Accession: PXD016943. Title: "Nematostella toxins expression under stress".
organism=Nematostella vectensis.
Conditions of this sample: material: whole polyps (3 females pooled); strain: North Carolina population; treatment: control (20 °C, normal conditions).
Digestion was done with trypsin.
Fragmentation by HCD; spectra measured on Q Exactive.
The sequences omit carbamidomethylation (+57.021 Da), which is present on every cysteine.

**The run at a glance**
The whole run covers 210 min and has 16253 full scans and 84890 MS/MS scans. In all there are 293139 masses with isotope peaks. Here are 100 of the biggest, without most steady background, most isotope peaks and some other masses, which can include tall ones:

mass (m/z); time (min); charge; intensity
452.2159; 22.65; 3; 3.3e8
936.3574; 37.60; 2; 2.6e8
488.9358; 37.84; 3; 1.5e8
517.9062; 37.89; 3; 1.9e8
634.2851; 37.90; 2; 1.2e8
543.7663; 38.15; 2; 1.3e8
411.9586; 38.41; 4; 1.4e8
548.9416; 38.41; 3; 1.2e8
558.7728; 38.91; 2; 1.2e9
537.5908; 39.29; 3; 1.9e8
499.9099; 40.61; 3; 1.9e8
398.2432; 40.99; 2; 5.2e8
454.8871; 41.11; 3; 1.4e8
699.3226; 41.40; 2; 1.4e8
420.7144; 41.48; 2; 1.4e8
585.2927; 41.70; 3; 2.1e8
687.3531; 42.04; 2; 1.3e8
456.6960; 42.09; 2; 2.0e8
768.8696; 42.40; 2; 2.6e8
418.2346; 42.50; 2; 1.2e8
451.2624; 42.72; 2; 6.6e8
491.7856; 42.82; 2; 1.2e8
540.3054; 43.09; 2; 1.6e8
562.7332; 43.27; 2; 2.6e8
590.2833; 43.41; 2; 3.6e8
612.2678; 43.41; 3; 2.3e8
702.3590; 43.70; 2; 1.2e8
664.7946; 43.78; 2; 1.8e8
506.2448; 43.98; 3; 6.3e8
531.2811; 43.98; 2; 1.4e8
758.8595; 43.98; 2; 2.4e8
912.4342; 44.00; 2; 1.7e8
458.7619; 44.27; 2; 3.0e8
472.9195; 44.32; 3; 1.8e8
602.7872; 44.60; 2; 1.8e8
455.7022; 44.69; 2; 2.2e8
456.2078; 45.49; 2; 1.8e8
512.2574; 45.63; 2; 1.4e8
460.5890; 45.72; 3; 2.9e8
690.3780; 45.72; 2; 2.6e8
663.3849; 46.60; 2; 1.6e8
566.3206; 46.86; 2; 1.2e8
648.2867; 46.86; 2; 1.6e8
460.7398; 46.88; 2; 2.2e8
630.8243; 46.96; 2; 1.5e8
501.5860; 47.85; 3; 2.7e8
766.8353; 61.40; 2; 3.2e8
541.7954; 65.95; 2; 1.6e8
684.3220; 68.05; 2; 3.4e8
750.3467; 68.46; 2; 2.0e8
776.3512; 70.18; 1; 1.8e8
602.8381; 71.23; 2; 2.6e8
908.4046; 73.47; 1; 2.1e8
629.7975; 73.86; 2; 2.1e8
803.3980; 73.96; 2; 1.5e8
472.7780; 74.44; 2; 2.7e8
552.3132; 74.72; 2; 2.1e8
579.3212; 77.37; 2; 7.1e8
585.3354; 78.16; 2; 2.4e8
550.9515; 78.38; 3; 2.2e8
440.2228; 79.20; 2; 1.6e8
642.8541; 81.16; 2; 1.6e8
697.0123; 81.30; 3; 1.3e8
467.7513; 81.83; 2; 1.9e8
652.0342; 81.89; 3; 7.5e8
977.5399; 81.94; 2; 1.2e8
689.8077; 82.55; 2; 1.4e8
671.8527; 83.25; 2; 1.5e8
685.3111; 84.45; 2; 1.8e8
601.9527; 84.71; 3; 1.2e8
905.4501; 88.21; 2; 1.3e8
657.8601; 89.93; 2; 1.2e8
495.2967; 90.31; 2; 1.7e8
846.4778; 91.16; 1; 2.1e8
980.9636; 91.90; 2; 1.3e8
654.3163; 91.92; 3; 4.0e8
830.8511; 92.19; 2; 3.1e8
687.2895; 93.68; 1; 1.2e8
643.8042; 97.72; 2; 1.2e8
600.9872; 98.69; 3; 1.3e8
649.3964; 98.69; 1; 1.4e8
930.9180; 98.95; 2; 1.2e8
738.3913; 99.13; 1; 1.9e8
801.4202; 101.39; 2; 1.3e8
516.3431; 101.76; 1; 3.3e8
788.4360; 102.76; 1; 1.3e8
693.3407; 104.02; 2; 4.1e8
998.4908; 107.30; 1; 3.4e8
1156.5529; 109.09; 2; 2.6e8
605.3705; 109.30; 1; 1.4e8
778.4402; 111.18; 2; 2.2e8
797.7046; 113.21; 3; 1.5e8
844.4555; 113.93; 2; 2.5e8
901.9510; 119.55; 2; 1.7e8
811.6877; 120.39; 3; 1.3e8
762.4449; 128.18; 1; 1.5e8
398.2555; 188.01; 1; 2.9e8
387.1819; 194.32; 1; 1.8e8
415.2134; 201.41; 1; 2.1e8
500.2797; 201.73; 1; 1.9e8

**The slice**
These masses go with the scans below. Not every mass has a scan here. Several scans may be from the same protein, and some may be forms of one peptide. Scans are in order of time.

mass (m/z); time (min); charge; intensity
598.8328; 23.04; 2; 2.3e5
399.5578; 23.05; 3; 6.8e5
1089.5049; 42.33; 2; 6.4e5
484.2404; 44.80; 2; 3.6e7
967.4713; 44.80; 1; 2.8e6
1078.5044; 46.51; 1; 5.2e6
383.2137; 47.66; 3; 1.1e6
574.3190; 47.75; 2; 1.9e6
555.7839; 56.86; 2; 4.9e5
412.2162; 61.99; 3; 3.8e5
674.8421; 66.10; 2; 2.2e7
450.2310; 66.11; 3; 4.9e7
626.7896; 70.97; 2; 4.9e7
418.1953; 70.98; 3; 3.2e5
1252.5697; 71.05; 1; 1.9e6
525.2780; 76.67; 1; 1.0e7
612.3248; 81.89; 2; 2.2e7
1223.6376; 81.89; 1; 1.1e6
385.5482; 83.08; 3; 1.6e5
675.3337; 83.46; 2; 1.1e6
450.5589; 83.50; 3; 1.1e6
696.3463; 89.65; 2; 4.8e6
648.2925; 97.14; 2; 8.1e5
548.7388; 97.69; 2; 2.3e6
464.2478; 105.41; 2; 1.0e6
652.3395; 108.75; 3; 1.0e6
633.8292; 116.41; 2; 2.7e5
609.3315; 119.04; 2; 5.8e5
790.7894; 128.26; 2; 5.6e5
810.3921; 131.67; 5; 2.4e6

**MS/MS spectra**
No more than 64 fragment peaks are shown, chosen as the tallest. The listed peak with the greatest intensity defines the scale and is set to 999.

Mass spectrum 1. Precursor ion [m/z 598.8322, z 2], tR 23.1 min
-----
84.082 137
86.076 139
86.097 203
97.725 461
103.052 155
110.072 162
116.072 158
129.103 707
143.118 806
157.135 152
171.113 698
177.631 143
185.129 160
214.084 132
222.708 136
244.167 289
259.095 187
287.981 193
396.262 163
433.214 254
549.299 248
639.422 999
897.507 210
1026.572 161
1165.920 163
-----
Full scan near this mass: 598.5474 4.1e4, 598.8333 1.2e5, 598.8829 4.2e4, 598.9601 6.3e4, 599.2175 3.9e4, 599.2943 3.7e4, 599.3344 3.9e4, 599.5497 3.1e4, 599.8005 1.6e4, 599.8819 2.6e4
What each peak is: 84.082: K-NH3 immonium | 86.097: L/I immonium | 129.103: y1-H2O | 143.118: a2 | 171.113: b2 | 244.167: y2 | 259.095: internal EE | 396.262: internal PLGK | 549.299: y10++ | 639.422: y6 | 897.507: y8
Sequence: VAEEEPLGKPK (99%)
Source protein: Sarcoplasmic reticulum histidine-rich calcium-binding protein (NEMVEDRAFT_v1g232294, A7RUU1)

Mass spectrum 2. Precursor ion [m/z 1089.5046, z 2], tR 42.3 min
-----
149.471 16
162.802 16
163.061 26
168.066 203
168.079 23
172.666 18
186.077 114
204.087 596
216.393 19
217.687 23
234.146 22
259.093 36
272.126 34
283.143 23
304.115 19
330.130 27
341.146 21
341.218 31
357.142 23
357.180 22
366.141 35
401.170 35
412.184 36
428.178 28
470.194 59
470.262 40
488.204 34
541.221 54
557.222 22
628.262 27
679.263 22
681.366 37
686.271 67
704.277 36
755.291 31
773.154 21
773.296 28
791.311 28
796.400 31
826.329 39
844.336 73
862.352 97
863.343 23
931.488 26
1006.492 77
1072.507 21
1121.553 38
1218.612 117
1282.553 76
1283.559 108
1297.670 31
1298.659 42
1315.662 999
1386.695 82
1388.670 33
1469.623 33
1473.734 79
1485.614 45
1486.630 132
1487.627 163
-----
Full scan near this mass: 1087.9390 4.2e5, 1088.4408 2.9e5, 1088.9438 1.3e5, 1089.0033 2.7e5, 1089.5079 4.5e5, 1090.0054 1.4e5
What each peak is: 259.093: internal EE | 272.126: b3 | 304.115: internal ESS | 330.130: internal AEE | 401.170: b4 | 470.194: b5-H2O | 488.204: b5 | 557.222: b6-H2O | 681.366: y5 | 686.271: b7-H2O | 704.277: b7 | 773.296: b8-H2O | 791.311: b8 | 796.400: y6 | 844.336: b9-H2O | 862.352: b9 | 1006.492: y8-H2O | 1121.553: y9 | 1218.612: y10 | 1297.670: y11-H2O | 1315.662: y11 | 1386.695: y12 | 1473.734: y13
Sequence: AAEESSESAPPPVEDENKYK with an M+1 precursor (90%)
Source protein: Sarcoplasmic reticulum histidine-rich calcium-binding protein (NEMVEDRAFT_v1g232294, A7RUU1)

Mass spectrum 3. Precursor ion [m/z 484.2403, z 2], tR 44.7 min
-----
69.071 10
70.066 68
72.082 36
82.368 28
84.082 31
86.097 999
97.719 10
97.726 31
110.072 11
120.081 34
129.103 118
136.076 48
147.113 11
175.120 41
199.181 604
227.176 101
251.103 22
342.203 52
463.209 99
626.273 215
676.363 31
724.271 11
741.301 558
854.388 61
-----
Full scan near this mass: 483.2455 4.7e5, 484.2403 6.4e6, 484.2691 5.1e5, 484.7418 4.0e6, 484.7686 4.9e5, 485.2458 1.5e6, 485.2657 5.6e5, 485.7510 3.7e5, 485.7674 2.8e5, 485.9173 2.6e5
What each peak is: 86.097: L/I immonium | 136.076: Y immonium | 175.120: y1 | 199.181: a2 | 227.176: b2 | 342.203: b3 | 463.209: y4 | 626.273: y5 | 724.271: y6-NH3 | 741.301: y6 | 854.388: y7
Sequence: LIDYGCAR (99%)
Source protein: Protein kinase domain-containing protein (NEMVEDRAFT_v1g205307, A7S1E1)

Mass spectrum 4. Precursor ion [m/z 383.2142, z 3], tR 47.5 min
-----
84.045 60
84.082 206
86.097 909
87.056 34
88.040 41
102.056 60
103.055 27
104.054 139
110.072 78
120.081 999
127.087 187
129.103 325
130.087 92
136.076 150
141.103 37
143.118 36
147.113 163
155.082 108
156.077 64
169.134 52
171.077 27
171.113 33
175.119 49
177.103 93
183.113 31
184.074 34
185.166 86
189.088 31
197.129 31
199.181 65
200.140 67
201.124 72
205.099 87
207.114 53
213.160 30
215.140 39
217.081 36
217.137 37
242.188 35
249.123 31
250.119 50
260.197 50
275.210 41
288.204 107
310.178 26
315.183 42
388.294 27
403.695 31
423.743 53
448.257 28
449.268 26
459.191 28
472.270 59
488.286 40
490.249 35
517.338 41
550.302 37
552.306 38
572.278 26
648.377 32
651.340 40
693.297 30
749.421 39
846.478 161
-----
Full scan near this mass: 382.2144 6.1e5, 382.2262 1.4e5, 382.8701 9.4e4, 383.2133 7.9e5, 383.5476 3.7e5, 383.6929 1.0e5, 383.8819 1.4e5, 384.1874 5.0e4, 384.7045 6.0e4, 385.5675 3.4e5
What each peak is: 84.045: E-H2O immonium | 84.082: K-NH3 immonium | 86.097: L/I immonium | 102.056: E immonium | 104.054: M immonium | 120.081: F immonium | 127.087: internal GP-CO | 129.103: y1-H2O | 130.087: y1-NH3 | 147.113: y1 | 155.082: internal GP | 177.103: a2 | 205.099: b2 | 242.188: internal LK | 275.210: y2 | 315.183: y8+++ | 388.294: y3 | 423.743: y7++ | 459.191: internal PTME | 472.270: y8++ | 517.338: y4 | 572.278: internal PTMEL | 648.377: y5 | 749.421: y6 | 846.478: y7
Sequence: FGPPTMELKK (99%)
Source protein: Protein kinase domain-containing protein (NEMVEDRAFT_v1g205307, A7S1E1)

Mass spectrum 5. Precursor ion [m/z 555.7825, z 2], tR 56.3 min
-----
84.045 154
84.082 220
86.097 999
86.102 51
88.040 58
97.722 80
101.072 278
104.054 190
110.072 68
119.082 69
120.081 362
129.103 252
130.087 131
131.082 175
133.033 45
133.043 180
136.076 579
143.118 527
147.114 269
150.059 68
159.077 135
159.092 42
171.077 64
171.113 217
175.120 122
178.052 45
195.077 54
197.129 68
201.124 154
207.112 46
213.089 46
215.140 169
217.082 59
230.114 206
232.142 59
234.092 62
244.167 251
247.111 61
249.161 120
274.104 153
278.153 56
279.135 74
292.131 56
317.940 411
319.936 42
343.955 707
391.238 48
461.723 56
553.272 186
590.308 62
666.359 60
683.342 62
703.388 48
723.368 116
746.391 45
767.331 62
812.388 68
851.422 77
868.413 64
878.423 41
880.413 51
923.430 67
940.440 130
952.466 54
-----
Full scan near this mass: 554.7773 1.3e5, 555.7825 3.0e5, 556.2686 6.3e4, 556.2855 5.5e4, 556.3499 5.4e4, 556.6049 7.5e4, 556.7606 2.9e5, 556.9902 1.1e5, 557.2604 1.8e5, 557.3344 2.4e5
What each peak is: 84.045: E-H2O immonium | 84.082: K-NH3 immonium | 86.097: L/I immonium | 101.072: Q immonium | 104.054: M immonium | 129.103: y1-H2O | 130.087: y1-NH3 | 136.076: Y immonium | 143.118: a2 | 147.114: y1 | 171.113: b2 | 278.153: y2 | 391.238: y3 | 461.723: y7-H2O++ | 683.342: y5 | 812.388: y6 | 923.430: y7-NH3 | 940.440: y7
Sequence: AVQEYEIMK (90%)
Source protein: Protein kinase domain-containing protein (NEMVEDRAFT_v1g205307, A7S1E1)

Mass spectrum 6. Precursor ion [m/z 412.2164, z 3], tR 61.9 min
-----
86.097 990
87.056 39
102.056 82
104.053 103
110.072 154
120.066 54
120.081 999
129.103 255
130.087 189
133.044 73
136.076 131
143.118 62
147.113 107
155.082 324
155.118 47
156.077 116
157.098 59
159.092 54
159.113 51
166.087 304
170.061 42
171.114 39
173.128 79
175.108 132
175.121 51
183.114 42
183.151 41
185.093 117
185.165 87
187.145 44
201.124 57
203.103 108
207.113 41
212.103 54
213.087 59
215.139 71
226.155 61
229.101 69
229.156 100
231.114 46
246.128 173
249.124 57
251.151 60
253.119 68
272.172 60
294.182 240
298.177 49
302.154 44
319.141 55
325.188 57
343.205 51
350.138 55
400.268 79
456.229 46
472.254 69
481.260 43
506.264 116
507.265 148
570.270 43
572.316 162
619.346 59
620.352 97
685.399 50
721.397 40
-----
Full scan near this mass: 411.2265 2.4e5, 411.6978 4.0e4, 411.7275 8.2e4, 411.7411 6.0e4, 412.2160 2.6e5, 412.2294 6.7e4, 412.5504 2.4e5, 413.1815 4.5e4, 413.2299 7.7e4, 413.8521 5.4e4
What each peak is: 86.097: L/I immonium | 102.056: E immonium | 120.081: F immonium | 133.044: a1 | 175.121: y1 | 246.128: a2 | 272.172: y2 | 343.205: y6++ | 400.268: y3 | 472.254: y8-H2O++ | 481.260: y8++ | 572.316: y5 | 685.399: y6
Sequence: CLEFLGDKPR (80%)
Source protein: Protein kinase domain-containing protein (NEMVEDRAFT_v1g205307, A7S1E1), if the peptide is right

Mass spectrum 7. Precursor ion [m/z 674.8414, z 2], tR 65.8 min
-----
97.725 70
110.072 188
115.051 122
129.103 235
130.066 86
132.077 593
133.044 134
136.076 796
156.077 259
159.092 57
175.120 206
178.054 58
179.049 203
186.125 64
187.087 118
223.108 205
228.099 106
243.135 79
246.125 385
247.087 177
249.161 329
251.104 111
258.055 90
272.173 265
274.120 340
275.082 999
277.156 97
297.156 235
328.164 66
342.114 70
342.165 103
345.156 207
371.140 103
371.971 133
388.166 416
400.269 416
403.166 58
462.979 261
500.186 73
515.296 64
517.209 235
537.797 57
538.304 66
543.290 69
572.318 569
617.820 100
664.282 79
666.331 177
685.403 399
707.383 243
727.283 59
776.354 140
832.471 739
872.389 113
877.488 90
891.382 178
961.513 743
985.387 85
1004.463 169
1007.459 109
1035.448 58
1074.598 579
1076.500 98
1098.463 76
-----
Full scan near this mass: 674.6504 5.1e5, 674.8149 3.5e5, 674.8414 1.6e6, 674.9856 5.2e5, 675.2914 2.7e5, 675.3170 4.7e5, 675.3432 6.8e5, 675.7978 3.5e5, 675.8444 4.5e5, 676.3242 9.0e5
What each peak is: 133.044: C(cam) immonium | 175.120: y1 | 243.135: internal LE | 247.087: a2 | 258.055: b2-NH3 | 272.173: y2 | 275.082: b2 | 371.140: b3-NH3 | 388.166: b3 | 400.269: y3 | 403.166: internal CLE | 500.186: b4-NH3 | 515.296: y4 | 517.209: b4 | 537.797: y9++ | 538.304: y9++ iso1 | 572.318: y5 | 617.820: y10++ | 664.282: b5 | 666.331: parent-NH3++ | 685.403: y6 | 832.471: y7 | 961.513: y8 | 1074.598: y9
Sequence: NCLEFLGDKPR (99%)
Source protein: Protein kinase domain-containing protein (NEMVEDRAFT_v1g205307, A7S1E1)

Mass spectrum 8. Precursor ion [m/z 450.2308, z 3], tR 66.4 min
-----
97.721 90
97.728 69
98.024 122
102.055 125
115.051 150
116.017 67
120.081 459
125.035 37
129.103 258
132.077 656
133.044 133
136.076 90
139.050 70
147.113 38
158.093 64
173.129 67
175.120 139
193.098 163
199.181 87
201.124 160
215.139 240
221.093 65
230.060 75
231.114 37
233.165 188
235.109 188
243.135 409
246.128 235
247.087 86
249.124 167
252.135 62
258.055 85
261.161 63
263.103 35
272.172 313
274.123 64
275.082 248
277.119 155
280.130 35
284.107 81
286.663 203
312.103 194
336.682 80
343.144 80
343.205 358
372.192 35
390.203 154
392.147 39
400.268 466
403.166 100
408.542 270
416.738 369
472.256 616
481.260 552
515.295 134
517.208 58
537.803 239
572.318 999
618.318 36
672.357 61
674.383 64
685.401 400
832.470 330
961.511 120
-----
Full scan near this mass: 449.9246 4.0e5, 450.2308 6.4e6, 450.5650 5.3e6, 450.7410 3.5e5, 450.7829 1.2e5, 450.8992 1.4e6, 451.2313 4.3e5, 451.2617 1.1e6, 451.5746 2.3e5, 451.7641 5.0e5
Same neutral mass as scan 7, at another charge. The peaks in common include scan 7's y2, y3, y4, y5, y6, y7, y8 and y9++.
What each peak is: 102.055: E immonium | 120.081: F immonium | 133.044: C(cam) immonium | 158.093: y1-NH3 | 175.120: y1 | 215.139: internal LE-CO | 233.165: internal FL-CO | 243.135: internal LE | 246.128: internal CL-CO | 247.087: a2 | 249.124: internal EF-CO | 258.055: b2-NH3 | 261.161: internal FL | 272.172: y2 | 274.123: internal CL | 275.082: b2 | 277.119: internal EF | 286.663: y5++ | 343.205: y6++ | 372.192: internal LEF-H2O | 390.203: internal LEF | 400.268: y3 | 403.166: internal CLE | 416.738: y7++ | 472.256: y8-H2O++ | 481.260: y8++ | 515.295: y4 | 517.208: b4 | 537.803: y9++ | 572.318: y5 | 685.401: y6 | 832.470: y7 | 961.511: y8
Sequence: NCLEFLGDKPR (99%)
Source protein: Protein kinase domain-containing protein (NEMVEDRAFT_v1g205307, A7S1E1)

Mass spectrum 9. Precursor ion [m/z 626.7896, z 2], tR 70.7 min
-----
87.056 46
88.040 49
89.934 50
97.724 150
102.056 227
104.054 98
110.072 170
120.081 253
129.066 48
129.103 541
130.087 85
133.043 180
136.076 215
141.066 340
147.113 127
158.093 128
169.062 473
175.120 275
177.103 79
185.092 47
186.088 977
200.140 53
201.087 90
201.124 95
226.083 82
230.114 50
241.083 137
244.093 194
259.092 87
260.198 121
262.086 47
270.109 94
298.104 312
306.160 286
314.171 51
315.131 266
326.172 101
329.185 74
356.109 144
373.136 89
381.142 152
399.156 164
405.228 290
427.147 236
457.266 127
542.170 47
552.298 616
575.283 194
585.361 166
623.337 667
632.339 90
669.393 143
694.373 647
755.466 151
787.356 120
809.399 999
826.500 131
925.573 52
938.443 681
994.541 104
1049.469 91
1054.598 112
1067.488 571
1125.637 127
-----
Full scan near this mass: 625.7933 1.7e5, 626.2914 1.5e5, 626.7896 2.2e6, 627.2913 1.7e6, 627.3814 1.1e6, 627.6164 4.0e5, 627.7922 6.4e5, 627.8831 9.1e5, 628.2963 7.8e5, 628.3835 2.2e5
What each peak is: 87.056: N immonium | 88.040: D immonium | 102.056: E immonium | 104.054: M immonium | 120.081: F immonium | 158.093: a2 | 169.062: b2-NH3 | 175.120: y1 | 186.088: b2 | 226.083: internal NE-H2O | 241.083: internal EE-H2O | 244.093: internal NE | 259.092: internal EE | 298.104: b3-NH3 | 306.160: y2 | 315.131: b3 | 373.136: internal NEE | 405.228: y3 | 427.147: b4-NH3 | 542.170: b5-NH3 | 552.298: y4 | 623.337: y5 | 694.373: y6 | 809.399: y7 | 938.443: y8 | 1049.469: y9-H2O | 1067.488: y9
Sequence: ANEEDAAFVMR (99%)
Source protein: Protein kinase domain-containing protein (NEMVEDRAFT_v1g205307, A7S1E1)

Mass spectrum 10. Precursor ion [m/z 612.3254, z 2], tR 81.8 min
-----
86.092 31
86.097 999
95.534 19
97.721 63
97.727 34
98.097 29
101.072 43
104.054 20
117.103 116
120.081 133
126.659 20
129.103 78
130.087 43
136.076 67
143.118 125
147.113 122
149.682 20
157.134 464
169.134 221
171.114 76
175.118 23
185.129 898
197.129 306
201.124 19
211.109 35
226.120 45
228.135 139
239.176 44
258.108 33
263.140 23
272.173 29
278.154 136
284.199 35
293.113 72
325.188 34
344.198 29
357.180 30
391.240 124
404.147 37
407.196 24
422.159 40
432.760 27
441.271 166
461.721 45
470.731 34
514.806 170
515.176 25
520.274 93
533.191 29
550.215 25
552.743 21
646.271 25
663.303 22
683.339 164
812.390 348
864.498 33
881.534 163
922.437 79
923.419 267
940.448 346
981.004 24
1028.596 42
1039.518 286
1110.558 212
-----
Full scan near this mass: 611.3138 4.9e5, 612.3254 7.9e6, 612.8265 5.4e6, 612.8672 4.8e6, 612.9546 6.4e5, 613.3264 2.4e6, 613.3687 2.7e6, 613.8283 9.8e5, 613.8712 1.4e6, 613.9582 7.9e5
Relative to scan 5, this peptide measures about 113.09 Da heavier. Recurring here: scan 5's y1, y2, y3, y5, y6 and y7. Shifted by that mass: that scan's b2 to 284.199 (b3 here).
What each peak is: 86.097: L/I immonium | 101.072: Q immonium | 104.054: M immonium | 129.103: y1-H2O | 130.087: y1-NH3 | 136.076: Y immonium | 143.118: internal AV-CO | 147.113: y1 | 157.134: a2 | 171.114: internal AV | 185.129: b2 | 228.135: internal VQ | 258.108: internal QE | 278.154: y2 | 284.199: b3 | 293.113: internal EY | 357.180: internal VQE | 391.240: y3 | 404.147: internal EYE-H2O | 422.159: internal EYE | 461.721: y7-H2O++ | 470.731: y7++ | 520.274: y4 | 550.215: internal QEYE | 683.339: y5 | 812.390: y6 | 922.437: y7-H2O | 923.419: y7-NH3 | 940.448: y7 | 1039.518: y8 | 1110.558: y9
Sequence: IAVQEYEIMK (99%)
Source protein: Protein kinase domain-containing protein (NEMVEDRAFT_v1g205307, A7S1E1)

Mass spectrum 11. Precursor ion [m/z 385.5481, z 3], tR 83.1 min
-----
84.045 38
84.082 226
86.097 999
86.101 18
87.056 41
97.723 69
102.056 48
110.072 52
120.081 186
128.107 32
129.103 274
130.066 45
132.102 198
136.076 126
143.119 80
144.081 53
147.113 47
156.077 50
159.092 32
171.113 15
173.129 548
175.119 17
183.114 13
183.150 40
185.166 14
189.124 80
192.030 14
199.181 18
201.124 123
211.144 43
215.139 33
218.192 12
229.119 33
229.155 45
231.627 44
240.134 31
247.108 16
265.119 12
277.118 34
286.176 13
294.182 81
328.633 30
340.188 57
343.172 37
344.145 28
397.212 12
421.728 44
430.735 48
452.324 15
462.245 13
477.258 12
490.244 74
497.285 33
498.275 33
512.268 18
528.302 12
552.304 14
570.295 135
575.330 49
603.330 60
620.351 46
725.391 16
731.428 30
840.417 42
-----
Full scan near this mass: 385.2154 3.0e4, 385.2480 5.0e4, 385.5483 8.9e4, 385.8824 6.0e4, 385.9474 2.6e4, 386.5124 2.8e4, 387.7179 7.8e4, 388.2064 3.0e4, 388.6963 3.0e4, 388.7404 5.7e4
What each peak is: 84.045: E-H2O immonium | 84.082: K-NH3 immonium | 86.097: L/I immonium | 102.056: E immonium | 120.081: F immonium | 132.102: y1 | 136.076: Y immonium | 343.172: b3 | 421.728: b7-H2O++ | 430.735: b7++ | 462.245: a4 | 490.244: b4 | 512.268: b8++ | 552.304: y4 | 575.330: a5 | 603.330: b5 | 731.428: b6
Sequence: ARDFIKEYL (98%)
Source protein: Sarcoplasmic reticulum histidine-rich calcium-binding protein (NEMVEDRAFT_v1g232294, A7RUU1)

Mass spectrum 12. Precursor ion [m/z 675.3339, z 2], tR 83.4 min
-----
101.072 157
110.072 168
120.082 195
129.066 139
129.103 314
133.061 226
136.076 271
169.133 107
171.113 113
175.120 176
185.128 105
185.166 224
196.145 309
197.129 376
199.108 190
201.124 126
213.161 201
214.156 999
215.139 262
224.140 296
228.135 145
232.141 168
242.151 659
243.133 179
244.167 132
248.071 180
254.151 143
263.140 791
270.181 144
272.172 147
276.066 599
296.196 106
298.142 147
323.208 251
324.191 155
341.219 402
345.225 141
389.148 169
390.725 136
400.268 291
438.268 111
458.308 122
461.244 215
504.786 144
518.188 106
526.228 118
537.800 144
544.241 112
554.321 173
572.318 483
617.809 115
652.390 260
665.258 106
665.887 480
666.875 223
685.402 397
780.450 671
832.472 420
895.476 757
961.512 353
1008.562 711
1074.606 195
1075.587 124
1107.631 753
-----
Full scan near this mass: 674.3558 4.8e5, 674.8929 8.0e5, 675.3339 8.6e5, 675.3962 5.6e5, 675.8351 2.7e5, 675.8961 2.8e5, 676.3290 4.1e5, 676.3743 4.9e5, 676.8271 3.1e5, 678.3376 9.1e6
Compared with scan 8, this peptide measures about 0.98 Da heavier. Shared peaks include scan 8's y1, y2, y3, y5, y6, y7, y8 and y9++. Moved by the same mass: scan 8's b2 to 276.066, b4 to 518.188.
What each peak is: 120.082: F immonium | 175.120: y1 | 248.071: a2 | 272.172: y2 | 276.066: b2 | 389.148: b3 | 400.268: y3 | 518.188: b4 | 537.800: y9++ | 572.318: y5 | 617.809: y10++ | 665.258: b5 | 685.402: y6 | 832.472: y7 | 961.512: y8 | 1074.606: y9
Sequence: N(deam)CLEFLGDKPR (99%)
Source protein: Protein kinase domain-containing protein (NEMVEDRAFT_v1g205307, A7S1E1)

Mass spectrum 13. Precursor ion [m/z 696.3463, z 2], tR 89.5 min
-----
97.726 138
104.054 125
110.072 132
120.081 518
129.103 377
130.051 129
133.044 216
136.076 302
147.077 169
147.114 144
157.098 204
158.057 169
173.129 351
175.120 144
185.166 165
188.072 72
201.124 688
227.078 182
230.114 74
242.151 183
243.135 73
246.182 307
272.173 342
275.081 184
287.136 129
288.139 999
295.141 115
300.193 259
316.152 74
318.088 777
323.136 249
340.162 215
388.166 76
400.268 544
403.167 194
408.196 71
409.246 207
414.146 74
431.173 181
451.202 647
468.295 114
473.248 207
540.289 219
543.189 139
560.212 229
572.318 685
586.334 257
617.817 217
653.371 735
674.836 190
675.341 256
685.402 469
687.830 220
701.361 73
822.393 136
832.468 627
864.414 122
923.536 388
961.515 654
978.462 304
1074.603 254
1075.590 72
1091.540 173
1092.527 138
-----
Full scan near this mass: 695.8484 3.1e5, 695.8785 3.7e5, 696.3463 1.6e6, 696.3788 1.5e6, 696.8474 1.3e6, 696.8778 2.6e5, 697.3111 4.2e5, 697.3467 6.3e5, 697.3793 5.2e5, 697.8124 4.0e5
Against scan 8, this peptide measures about 43.01 Da heavier. The peaks in common include that scan's y1, y2, y3, y5, y6, y7 and y8. Moved by the same mass: scan 8's b2 to 318.088, b4 to 560.212.
What each peak is: 120.081: F immonium | 133.044: C(cam) immonium | 158.057: b1 | 175.120: y1 | 272.173: y2 | 318.088: b2 | 400.268: y3 | 403.167: internal CLE | 414.146: b3-NH3 | 431.173: b3 | 543.189: b4-NH3 | 560.212: b4 | 572.318: y5 | 617.817: y10++ | 685.402: y6 | 687.830: parent-NH3++ | 832.468: y7 | 961.515: y8 | 1074.603: y9
Sequence: (carb)-NCLEFLGDKPR (85%)
Source protein: Protein kinase domain-containing protein (NEMVEDRAFT_v1g205307, A7S1E1)

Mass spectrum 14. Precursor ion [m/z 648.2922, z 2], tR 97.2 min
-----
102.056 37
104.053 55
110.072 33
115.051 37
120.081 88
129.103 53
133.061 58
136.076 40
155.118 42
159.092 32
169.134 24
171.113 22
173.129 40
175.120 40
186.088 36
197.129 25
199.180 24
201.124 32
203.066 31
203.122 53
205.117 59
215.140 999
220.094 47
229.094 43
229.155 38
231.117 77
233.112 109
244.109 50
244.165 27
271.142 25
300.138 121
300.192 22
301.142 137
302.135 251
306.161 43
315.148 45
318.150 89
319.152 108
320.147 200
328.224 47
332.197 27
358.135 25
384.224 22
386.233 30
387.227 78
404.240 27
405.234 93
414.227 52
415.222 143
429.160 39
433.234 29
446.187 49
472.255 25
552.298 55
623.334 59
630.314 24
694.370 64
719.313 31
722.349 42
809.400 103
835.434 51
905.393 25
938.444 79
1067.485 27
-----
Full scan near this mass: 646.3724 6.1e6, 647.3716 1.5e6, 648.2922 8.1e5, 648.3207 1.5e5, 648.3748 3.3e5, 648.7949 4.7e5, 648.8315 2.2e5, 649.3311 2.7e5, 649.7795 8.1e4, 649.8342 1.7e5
Compared with scan 9, the neutral mass is about 43.01 Da heavier. Shared peaks include scan 9's y2, y3, y4, y5, y6, y7, y8 and y9. Moved by the same mass: that scan's b2 to 229.094, b3 to 358.135.
What each peak is: 102.056: E immonium | 104.053: M immonium | 115.051: b1 | 120.081: F immonium | 175.120: y1 | 229.094: b2 | 306.161: y2 | 358.135: b3 | 405.234: y3 | 552.298: y4 | 623.334: y5 | 694.370: y6 | 809.400: y7 | 938.444: y8 | 1067.485: y9
Sequence: (carb)-ANEEDAAFVMR (85%)
Source protein: Protein kinase domain-containing protein (NEMVEDRAFT_v1g205307, A7S1E1)

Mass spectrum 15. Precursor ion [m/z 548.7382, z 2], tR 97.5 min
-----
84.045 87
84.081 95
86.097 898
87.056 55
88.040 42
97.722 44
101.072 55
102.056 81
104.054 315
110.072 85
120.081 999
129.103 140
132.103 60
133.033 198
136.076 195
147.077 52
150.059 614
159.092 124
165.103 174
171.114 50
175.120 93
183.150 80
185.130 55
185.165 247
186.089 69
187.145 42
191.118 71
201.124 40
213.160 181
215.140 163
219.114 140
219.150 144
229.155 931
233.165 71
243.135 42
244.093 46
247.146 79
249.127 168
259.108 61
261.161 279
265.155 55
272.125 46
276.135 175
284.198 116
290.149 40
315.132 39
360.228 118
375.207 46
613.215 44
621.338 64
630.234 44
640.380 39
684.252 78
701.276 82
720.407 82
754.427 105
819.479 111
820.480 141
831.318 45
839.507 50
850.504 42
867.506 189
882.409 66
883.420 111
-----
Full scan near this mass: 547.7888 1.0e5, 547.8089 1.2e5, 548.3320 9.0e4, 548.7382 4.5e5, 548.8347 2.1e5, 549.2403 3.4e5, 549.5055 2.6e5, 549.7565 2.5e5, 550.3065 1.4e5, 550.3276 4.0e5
Compared with scan 9, this peptide measures about 156.10 Da lighter. Shared peaks include scan 9's b2 and b3. Shifted by that mass: scan 9's y2 to 150.059 (y1 here), y3 to 249.127 (y2 here).
What each peak is: 84.045: E-H2O immonium | 87.056: N immonium | 88.040: D immonium | 102.056: E immonium | 104.054: M immonium | 120.081: F immonium | 150.059: y1 | 186.089: b2 | 249.127: y2 | 290.149: internal AAF | 315.132: b3 | 613.215: b6-NH3 | 630.234: b6 | 684.252: b7-NH3 | 701.276: b7 | 831.318: b8-NH3
Sequence: ANEEDAAFVM (99%)
Source protein: Protein kinase domain-containing protein (NEMVEDRAFT_v1g205307, A7S1E1)

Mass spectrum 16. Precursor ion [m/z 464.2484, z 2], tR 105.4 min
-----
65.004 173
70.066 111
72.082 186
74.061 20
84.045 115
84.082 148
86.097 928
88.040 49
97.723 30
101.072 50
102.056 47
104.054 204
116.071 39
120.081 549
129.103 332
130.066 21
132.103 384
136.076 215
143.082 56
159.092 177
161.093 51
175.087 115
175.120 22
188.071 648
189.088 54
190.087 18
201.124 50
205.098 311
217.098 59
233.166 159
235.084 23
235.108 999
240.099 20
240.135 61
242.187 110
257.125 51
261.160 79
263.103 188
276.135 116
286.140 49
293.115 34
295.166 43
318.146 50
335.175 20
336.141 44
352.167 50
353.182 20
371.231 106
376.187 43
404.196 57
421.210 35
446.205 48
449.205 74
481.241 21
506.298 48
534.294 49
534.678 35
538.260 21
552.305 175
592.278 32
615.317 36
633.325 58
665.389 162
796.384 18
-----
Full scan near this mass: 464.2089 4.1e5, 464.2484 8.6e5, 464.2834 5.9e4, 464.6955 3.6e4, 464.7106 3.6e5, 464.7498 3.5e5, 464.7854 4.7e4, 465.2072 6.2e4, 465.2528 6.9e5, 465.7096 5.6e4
Relative to scan 11, the neutral mass is about 227.14 Da lighter. Recurring here: scan 11's y1 and y4. Shifted by that mass: scan 11's b4 to 263.103 (b2 here), b5 to 376.187 (b3 here).
What each peak is: 84.045: E-H2O immonium | 84.082: K-NH3 immonium | 86.097: L/I immonium | 88.040: a1 | 102.056: E immonium | 120.081: F immonium | 132.103: y1 | 136.076: Y immonium | 233.166: internal FI-CO | 235.108: a2 | 242.187: internal IK | 261.160: internal FI | 263.103: b2 | 293.115: internal EY | 295.166: y2 | 371.231: internal IKE | 376.187: b3 | 421.210: internal KEY | 534.294: y4-H2O | 552.305: y4 | 615.317: b5-H2O | 633.325: b5 | 665.389: y5 | 796.384: b6
Sequence: DFIKEYL (90%)
Source protein: Sarcoplasmic reticulum histidine-rich calcium-binding protein (NEMVEDRAFT_v1g232294, A7RUU1)

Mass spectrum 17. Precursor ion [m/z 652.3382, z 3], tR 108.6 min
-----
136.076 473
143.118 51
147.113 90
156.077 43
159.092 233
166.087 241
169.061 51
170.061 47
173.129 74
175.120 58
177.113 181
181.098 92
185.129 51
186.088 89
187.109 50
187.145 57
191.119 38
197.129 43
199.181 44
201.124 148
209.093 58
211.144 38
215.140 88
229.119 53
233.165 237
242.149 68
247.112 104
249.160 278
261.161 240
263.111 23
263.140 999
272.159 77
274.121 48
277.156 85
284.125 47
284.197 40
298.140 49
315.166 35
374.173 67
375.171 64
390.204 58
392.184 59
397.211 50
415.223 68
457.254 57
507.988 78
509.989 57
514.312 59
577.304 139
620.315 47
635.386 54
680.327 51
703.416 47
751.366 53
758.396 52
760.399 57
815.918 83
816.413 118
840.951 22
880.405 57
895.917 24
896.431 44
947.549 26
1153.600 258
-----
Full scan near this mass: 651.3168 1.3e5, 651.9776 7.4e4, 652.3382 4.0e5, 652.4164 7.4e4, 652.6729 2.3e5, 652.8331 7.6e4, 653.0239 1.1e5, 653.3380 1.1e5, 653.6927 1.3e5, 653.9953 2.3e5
What each peak is: 147.113: y1 | 169.061: b2-NH3 | 186.088: b2 | 201.124: y2-NH3 | 272.159: y3-NH3 | 680.327: y6 | 751.366: y7 | 880.405: y8 | 896.431: b17-NH3++
Sequence: GQLIDHGILQEAFDEAAK (90%)
Source protein: sn-1-specific diacylglycerol lipase (NEMVEDRAFT_v1g93878, A7RUI5)

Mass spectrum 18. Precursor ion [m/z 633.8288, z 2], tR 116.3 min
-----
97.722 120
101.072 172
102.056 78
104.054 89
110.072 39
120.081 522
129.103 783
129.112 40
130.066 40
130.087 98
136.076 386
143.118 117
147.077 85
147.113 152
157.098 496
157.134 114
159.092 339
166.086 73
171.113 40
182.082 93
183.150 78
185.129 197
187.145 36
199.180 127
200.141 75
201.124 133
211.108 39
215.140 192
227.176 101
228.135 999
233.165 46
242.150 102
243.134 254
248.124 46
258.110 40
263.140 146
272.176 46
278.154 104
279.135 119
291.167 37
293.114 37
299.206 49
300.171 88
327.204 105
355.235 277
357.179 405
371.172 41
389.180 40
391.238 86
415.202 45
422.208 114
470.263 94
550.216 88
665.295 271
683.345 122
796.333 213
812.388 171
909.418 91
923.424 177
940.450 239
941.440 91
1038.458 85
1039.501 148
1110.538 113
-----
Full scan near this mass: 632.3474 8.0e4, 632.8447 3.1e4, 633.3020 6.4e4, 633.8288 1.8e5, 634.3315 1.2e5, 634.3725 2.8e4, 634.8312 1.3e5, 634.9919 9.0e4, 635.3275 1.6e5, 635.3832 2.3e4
Against scan 10, this peptide measures about 43.01 Da heavier. Recurring here: scan 10's y1, y2, y3, y5, y6 and y7. Shifted by that mass: that scan's b2 to 228.135, b3 to 327.204.
What each peak is: 101.072: Q immonium | 102.056: E immonium | 104.054: M immonium | 129.103: a1 | 130.087: y1-NH3 | 136.076: Y immonium | 143.118: internal AV-CO | 147.113: y1 | 157.098: b1 | 171.113: internal AV | 200.141: a2 | 215.140: internal EI-CO | 228.135: b2 | 243.134: internal EI | 258.110: internal QE | 278.154: y2 | 293.114: internal EY | 299.206: a3 | 327.204: b3 | 357.179: internal VQE | 391.238: y3 | 550.216: internal QEYE | 683.345: y5 | 812.388: y6 | 923.424: y7-NH3 | 940.450: y7
Sequence: (carb)-IAVQEYEIMK (85%)
Source protein: Protein kinase domain-containing protein (NEMVEDRAFT_v1g205307, A7S1E1)

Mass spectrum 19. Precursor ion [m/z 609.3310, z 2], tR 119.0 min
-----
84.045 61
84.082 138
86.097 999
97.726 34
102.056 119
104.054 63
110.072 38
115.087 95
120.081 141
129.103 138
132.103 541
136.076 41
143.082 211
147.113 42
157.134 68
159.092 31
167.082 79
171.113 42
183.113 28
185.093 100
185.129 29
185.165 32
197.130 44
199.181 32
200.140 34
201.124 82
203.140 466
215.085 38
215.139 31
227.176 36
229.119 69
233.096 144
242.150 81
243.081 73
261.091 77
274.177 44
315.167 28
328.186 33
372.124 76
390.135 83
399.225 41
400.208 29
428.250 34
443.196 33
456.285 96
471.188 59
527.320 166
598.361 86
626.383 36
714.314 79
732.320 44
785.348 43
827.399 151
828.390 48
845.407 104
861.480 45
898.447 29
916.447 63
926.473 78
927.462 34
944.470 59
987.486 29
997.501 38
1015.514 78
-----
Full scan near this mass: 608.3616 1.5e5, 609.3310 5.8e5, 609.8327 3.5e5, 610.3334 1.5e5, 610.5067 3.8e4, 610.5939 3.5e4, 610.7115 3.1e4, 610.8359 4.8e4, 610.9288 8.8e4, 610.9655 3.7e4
What each peak is: nothing assigned
Sequence: no reliable match

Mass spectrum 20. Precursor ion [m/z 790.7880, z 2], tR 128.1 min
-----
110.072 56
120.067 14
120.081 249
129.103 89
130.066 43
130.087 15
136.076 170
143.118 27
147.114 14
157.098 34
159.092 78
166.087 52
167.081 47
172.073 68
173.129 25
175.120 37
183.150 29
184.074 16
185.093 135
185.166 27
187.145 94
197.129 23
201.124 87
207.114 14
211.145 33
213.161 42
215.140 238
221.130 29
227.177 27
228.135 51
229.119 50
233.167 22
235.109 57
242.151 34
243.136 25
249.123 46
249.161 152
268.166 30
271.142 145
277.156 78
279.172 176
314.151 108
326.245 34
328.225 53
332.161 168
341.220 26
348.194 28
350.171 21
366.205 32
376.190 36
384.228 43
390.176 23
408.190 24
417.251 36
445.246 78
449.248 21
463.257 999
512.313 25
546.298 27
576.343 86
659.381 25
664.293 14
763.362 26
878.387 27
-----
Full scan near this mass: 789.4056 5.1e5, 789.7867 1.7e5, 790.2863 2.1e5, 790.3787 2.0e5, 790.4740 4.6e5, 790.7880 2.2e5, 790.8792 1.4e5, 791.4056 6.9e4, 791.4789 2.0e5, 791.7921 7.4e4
What each peak is: nothing assigned
Sequence: unassigned

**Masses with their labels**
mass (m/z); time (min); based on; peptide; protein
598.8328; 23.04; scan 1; VAEEEPLGKPK; Sarcoplasmic reticulum histidine-rich calcium-binding protein (A7RUU1)
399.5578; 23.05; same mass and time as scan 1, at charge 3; VAEEEPLGKPK; Sarcoplasmic reticulum histidine-rich calcium-binding protein (A7RUU1)
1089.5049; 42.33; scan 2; AAEESSESAPPPVEDENKYK with an M+1 precursor; Sarcoplasmic reticulum histidine-rich calcium-binding protein (A7RUU1)
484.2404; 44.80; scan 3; LIDYGCAR; Protein kinase domain-containing protein (A7S1E1)
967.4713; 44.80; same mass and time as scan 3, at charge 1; LIDYGCAR; Protein kinase domain-containing protein (A7S1E1)
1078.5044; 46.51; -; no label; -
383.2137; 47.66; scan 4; FGPPTMELKK; Protein kinase domain-containing protein (A7S1E1)
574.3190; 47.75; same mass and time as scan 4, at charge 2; FGPPTMELKK; Protein kinase domain-containing protein (A7S1E1)
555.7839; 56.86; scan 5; AVQEYEIMK; Protein kinase domain-containing protein (A7S1E1)
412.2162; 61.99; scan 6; CLEFLGDKPR (uncertain); Protein kinase domain-containing protein (A7S1E1), if the peptide is right
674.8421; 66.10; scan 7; NCLEFLGDKPR; Protein kinase domain-containing protein (A7S1E1)
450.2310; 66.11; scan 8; NCLEFLGDKPR; Protein kinase domain-containing protein (A7S1E1)
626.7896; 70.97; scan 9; ANEEDAAFVMR; Protein kinase domain-containing protein (A7S1E1)
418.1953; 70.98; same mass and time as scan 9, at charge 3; ANEEDAAFVMR; Protein kinase domain-containing protein (A7S1E1)
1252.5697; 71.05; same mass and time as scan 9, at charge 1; ANEEDAAFVMR; Protein kinase domain-containing protein (A7S1E1)
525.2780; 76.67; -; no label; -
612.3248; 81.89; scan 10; IAVQEYEIMK; Protein kinase domain-containing protein (A7S1E1)
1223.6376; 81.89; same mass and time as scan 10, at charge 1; IAVQEYEIMK; Protein kinase domain-containing protein (A7S1E1)
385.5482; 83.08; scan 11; ARDFIKEYL; Sarcoplasmic reticulum histidine-rich calcium-binding protein (A7RUU1)
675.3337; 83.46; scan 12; N(deam)CLEFLGDKPR; Protein kinase domain-containing protein (A7S1E1)
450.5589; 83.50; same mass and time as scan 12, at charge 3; N(deam)CLEFLGDKPR; Protein kinase domain-containing protein (A7S1E1)
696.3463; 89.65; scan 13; (carb)-NCLEFLGDKPR; Protein kinase domain-containing protein (A7S1E1)
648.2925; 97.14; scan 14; (carb)-ANEEDAAFVMR; Protein kinase domain-containing protein (A7S1E1)
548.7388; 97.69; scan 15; ANEEDAAFVM; Protein kinase domain-containing protein (A7S1E1)
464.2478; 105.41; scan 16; DFIKEYL; Sarcoplasmic reticulum histidine-rich calcium-binding protein (A7RUU1)
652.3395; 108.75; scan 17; GQLIDHGILQEAFDEAAK; sn-1-specific diacylglycerol lipase (A7RUI5)
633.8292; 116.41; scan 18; (carb)-IAVQEYEIMK; Protein kinase domain-containing protein (A7S1E1)
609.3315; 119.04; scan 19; no label; -
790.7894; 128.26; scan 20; no label; -
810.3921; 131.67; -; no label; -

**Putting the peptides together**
- Scans 1, 2, 11 and 16: 4 peptides of Sarcoplasmic reticulum histidine-rich calcium-binding protein (NEMVEDRAFT_v1g232294, A7RUU1). These scans cover residues 24-54 and 206-214 of its 214 residues.
- Scans 3, 4, 5, 7, 8, 9, 10, 12, 13, 14, 15 and 18: 7 peptides of Protein kinase domain-containing protein (NEMVEDRAFT_v1g205307, A7S1E1). These scans cover residues 11-20, 67-76, 107-128 and 162-169 of its 198 residues. Scan 6 may belong here too.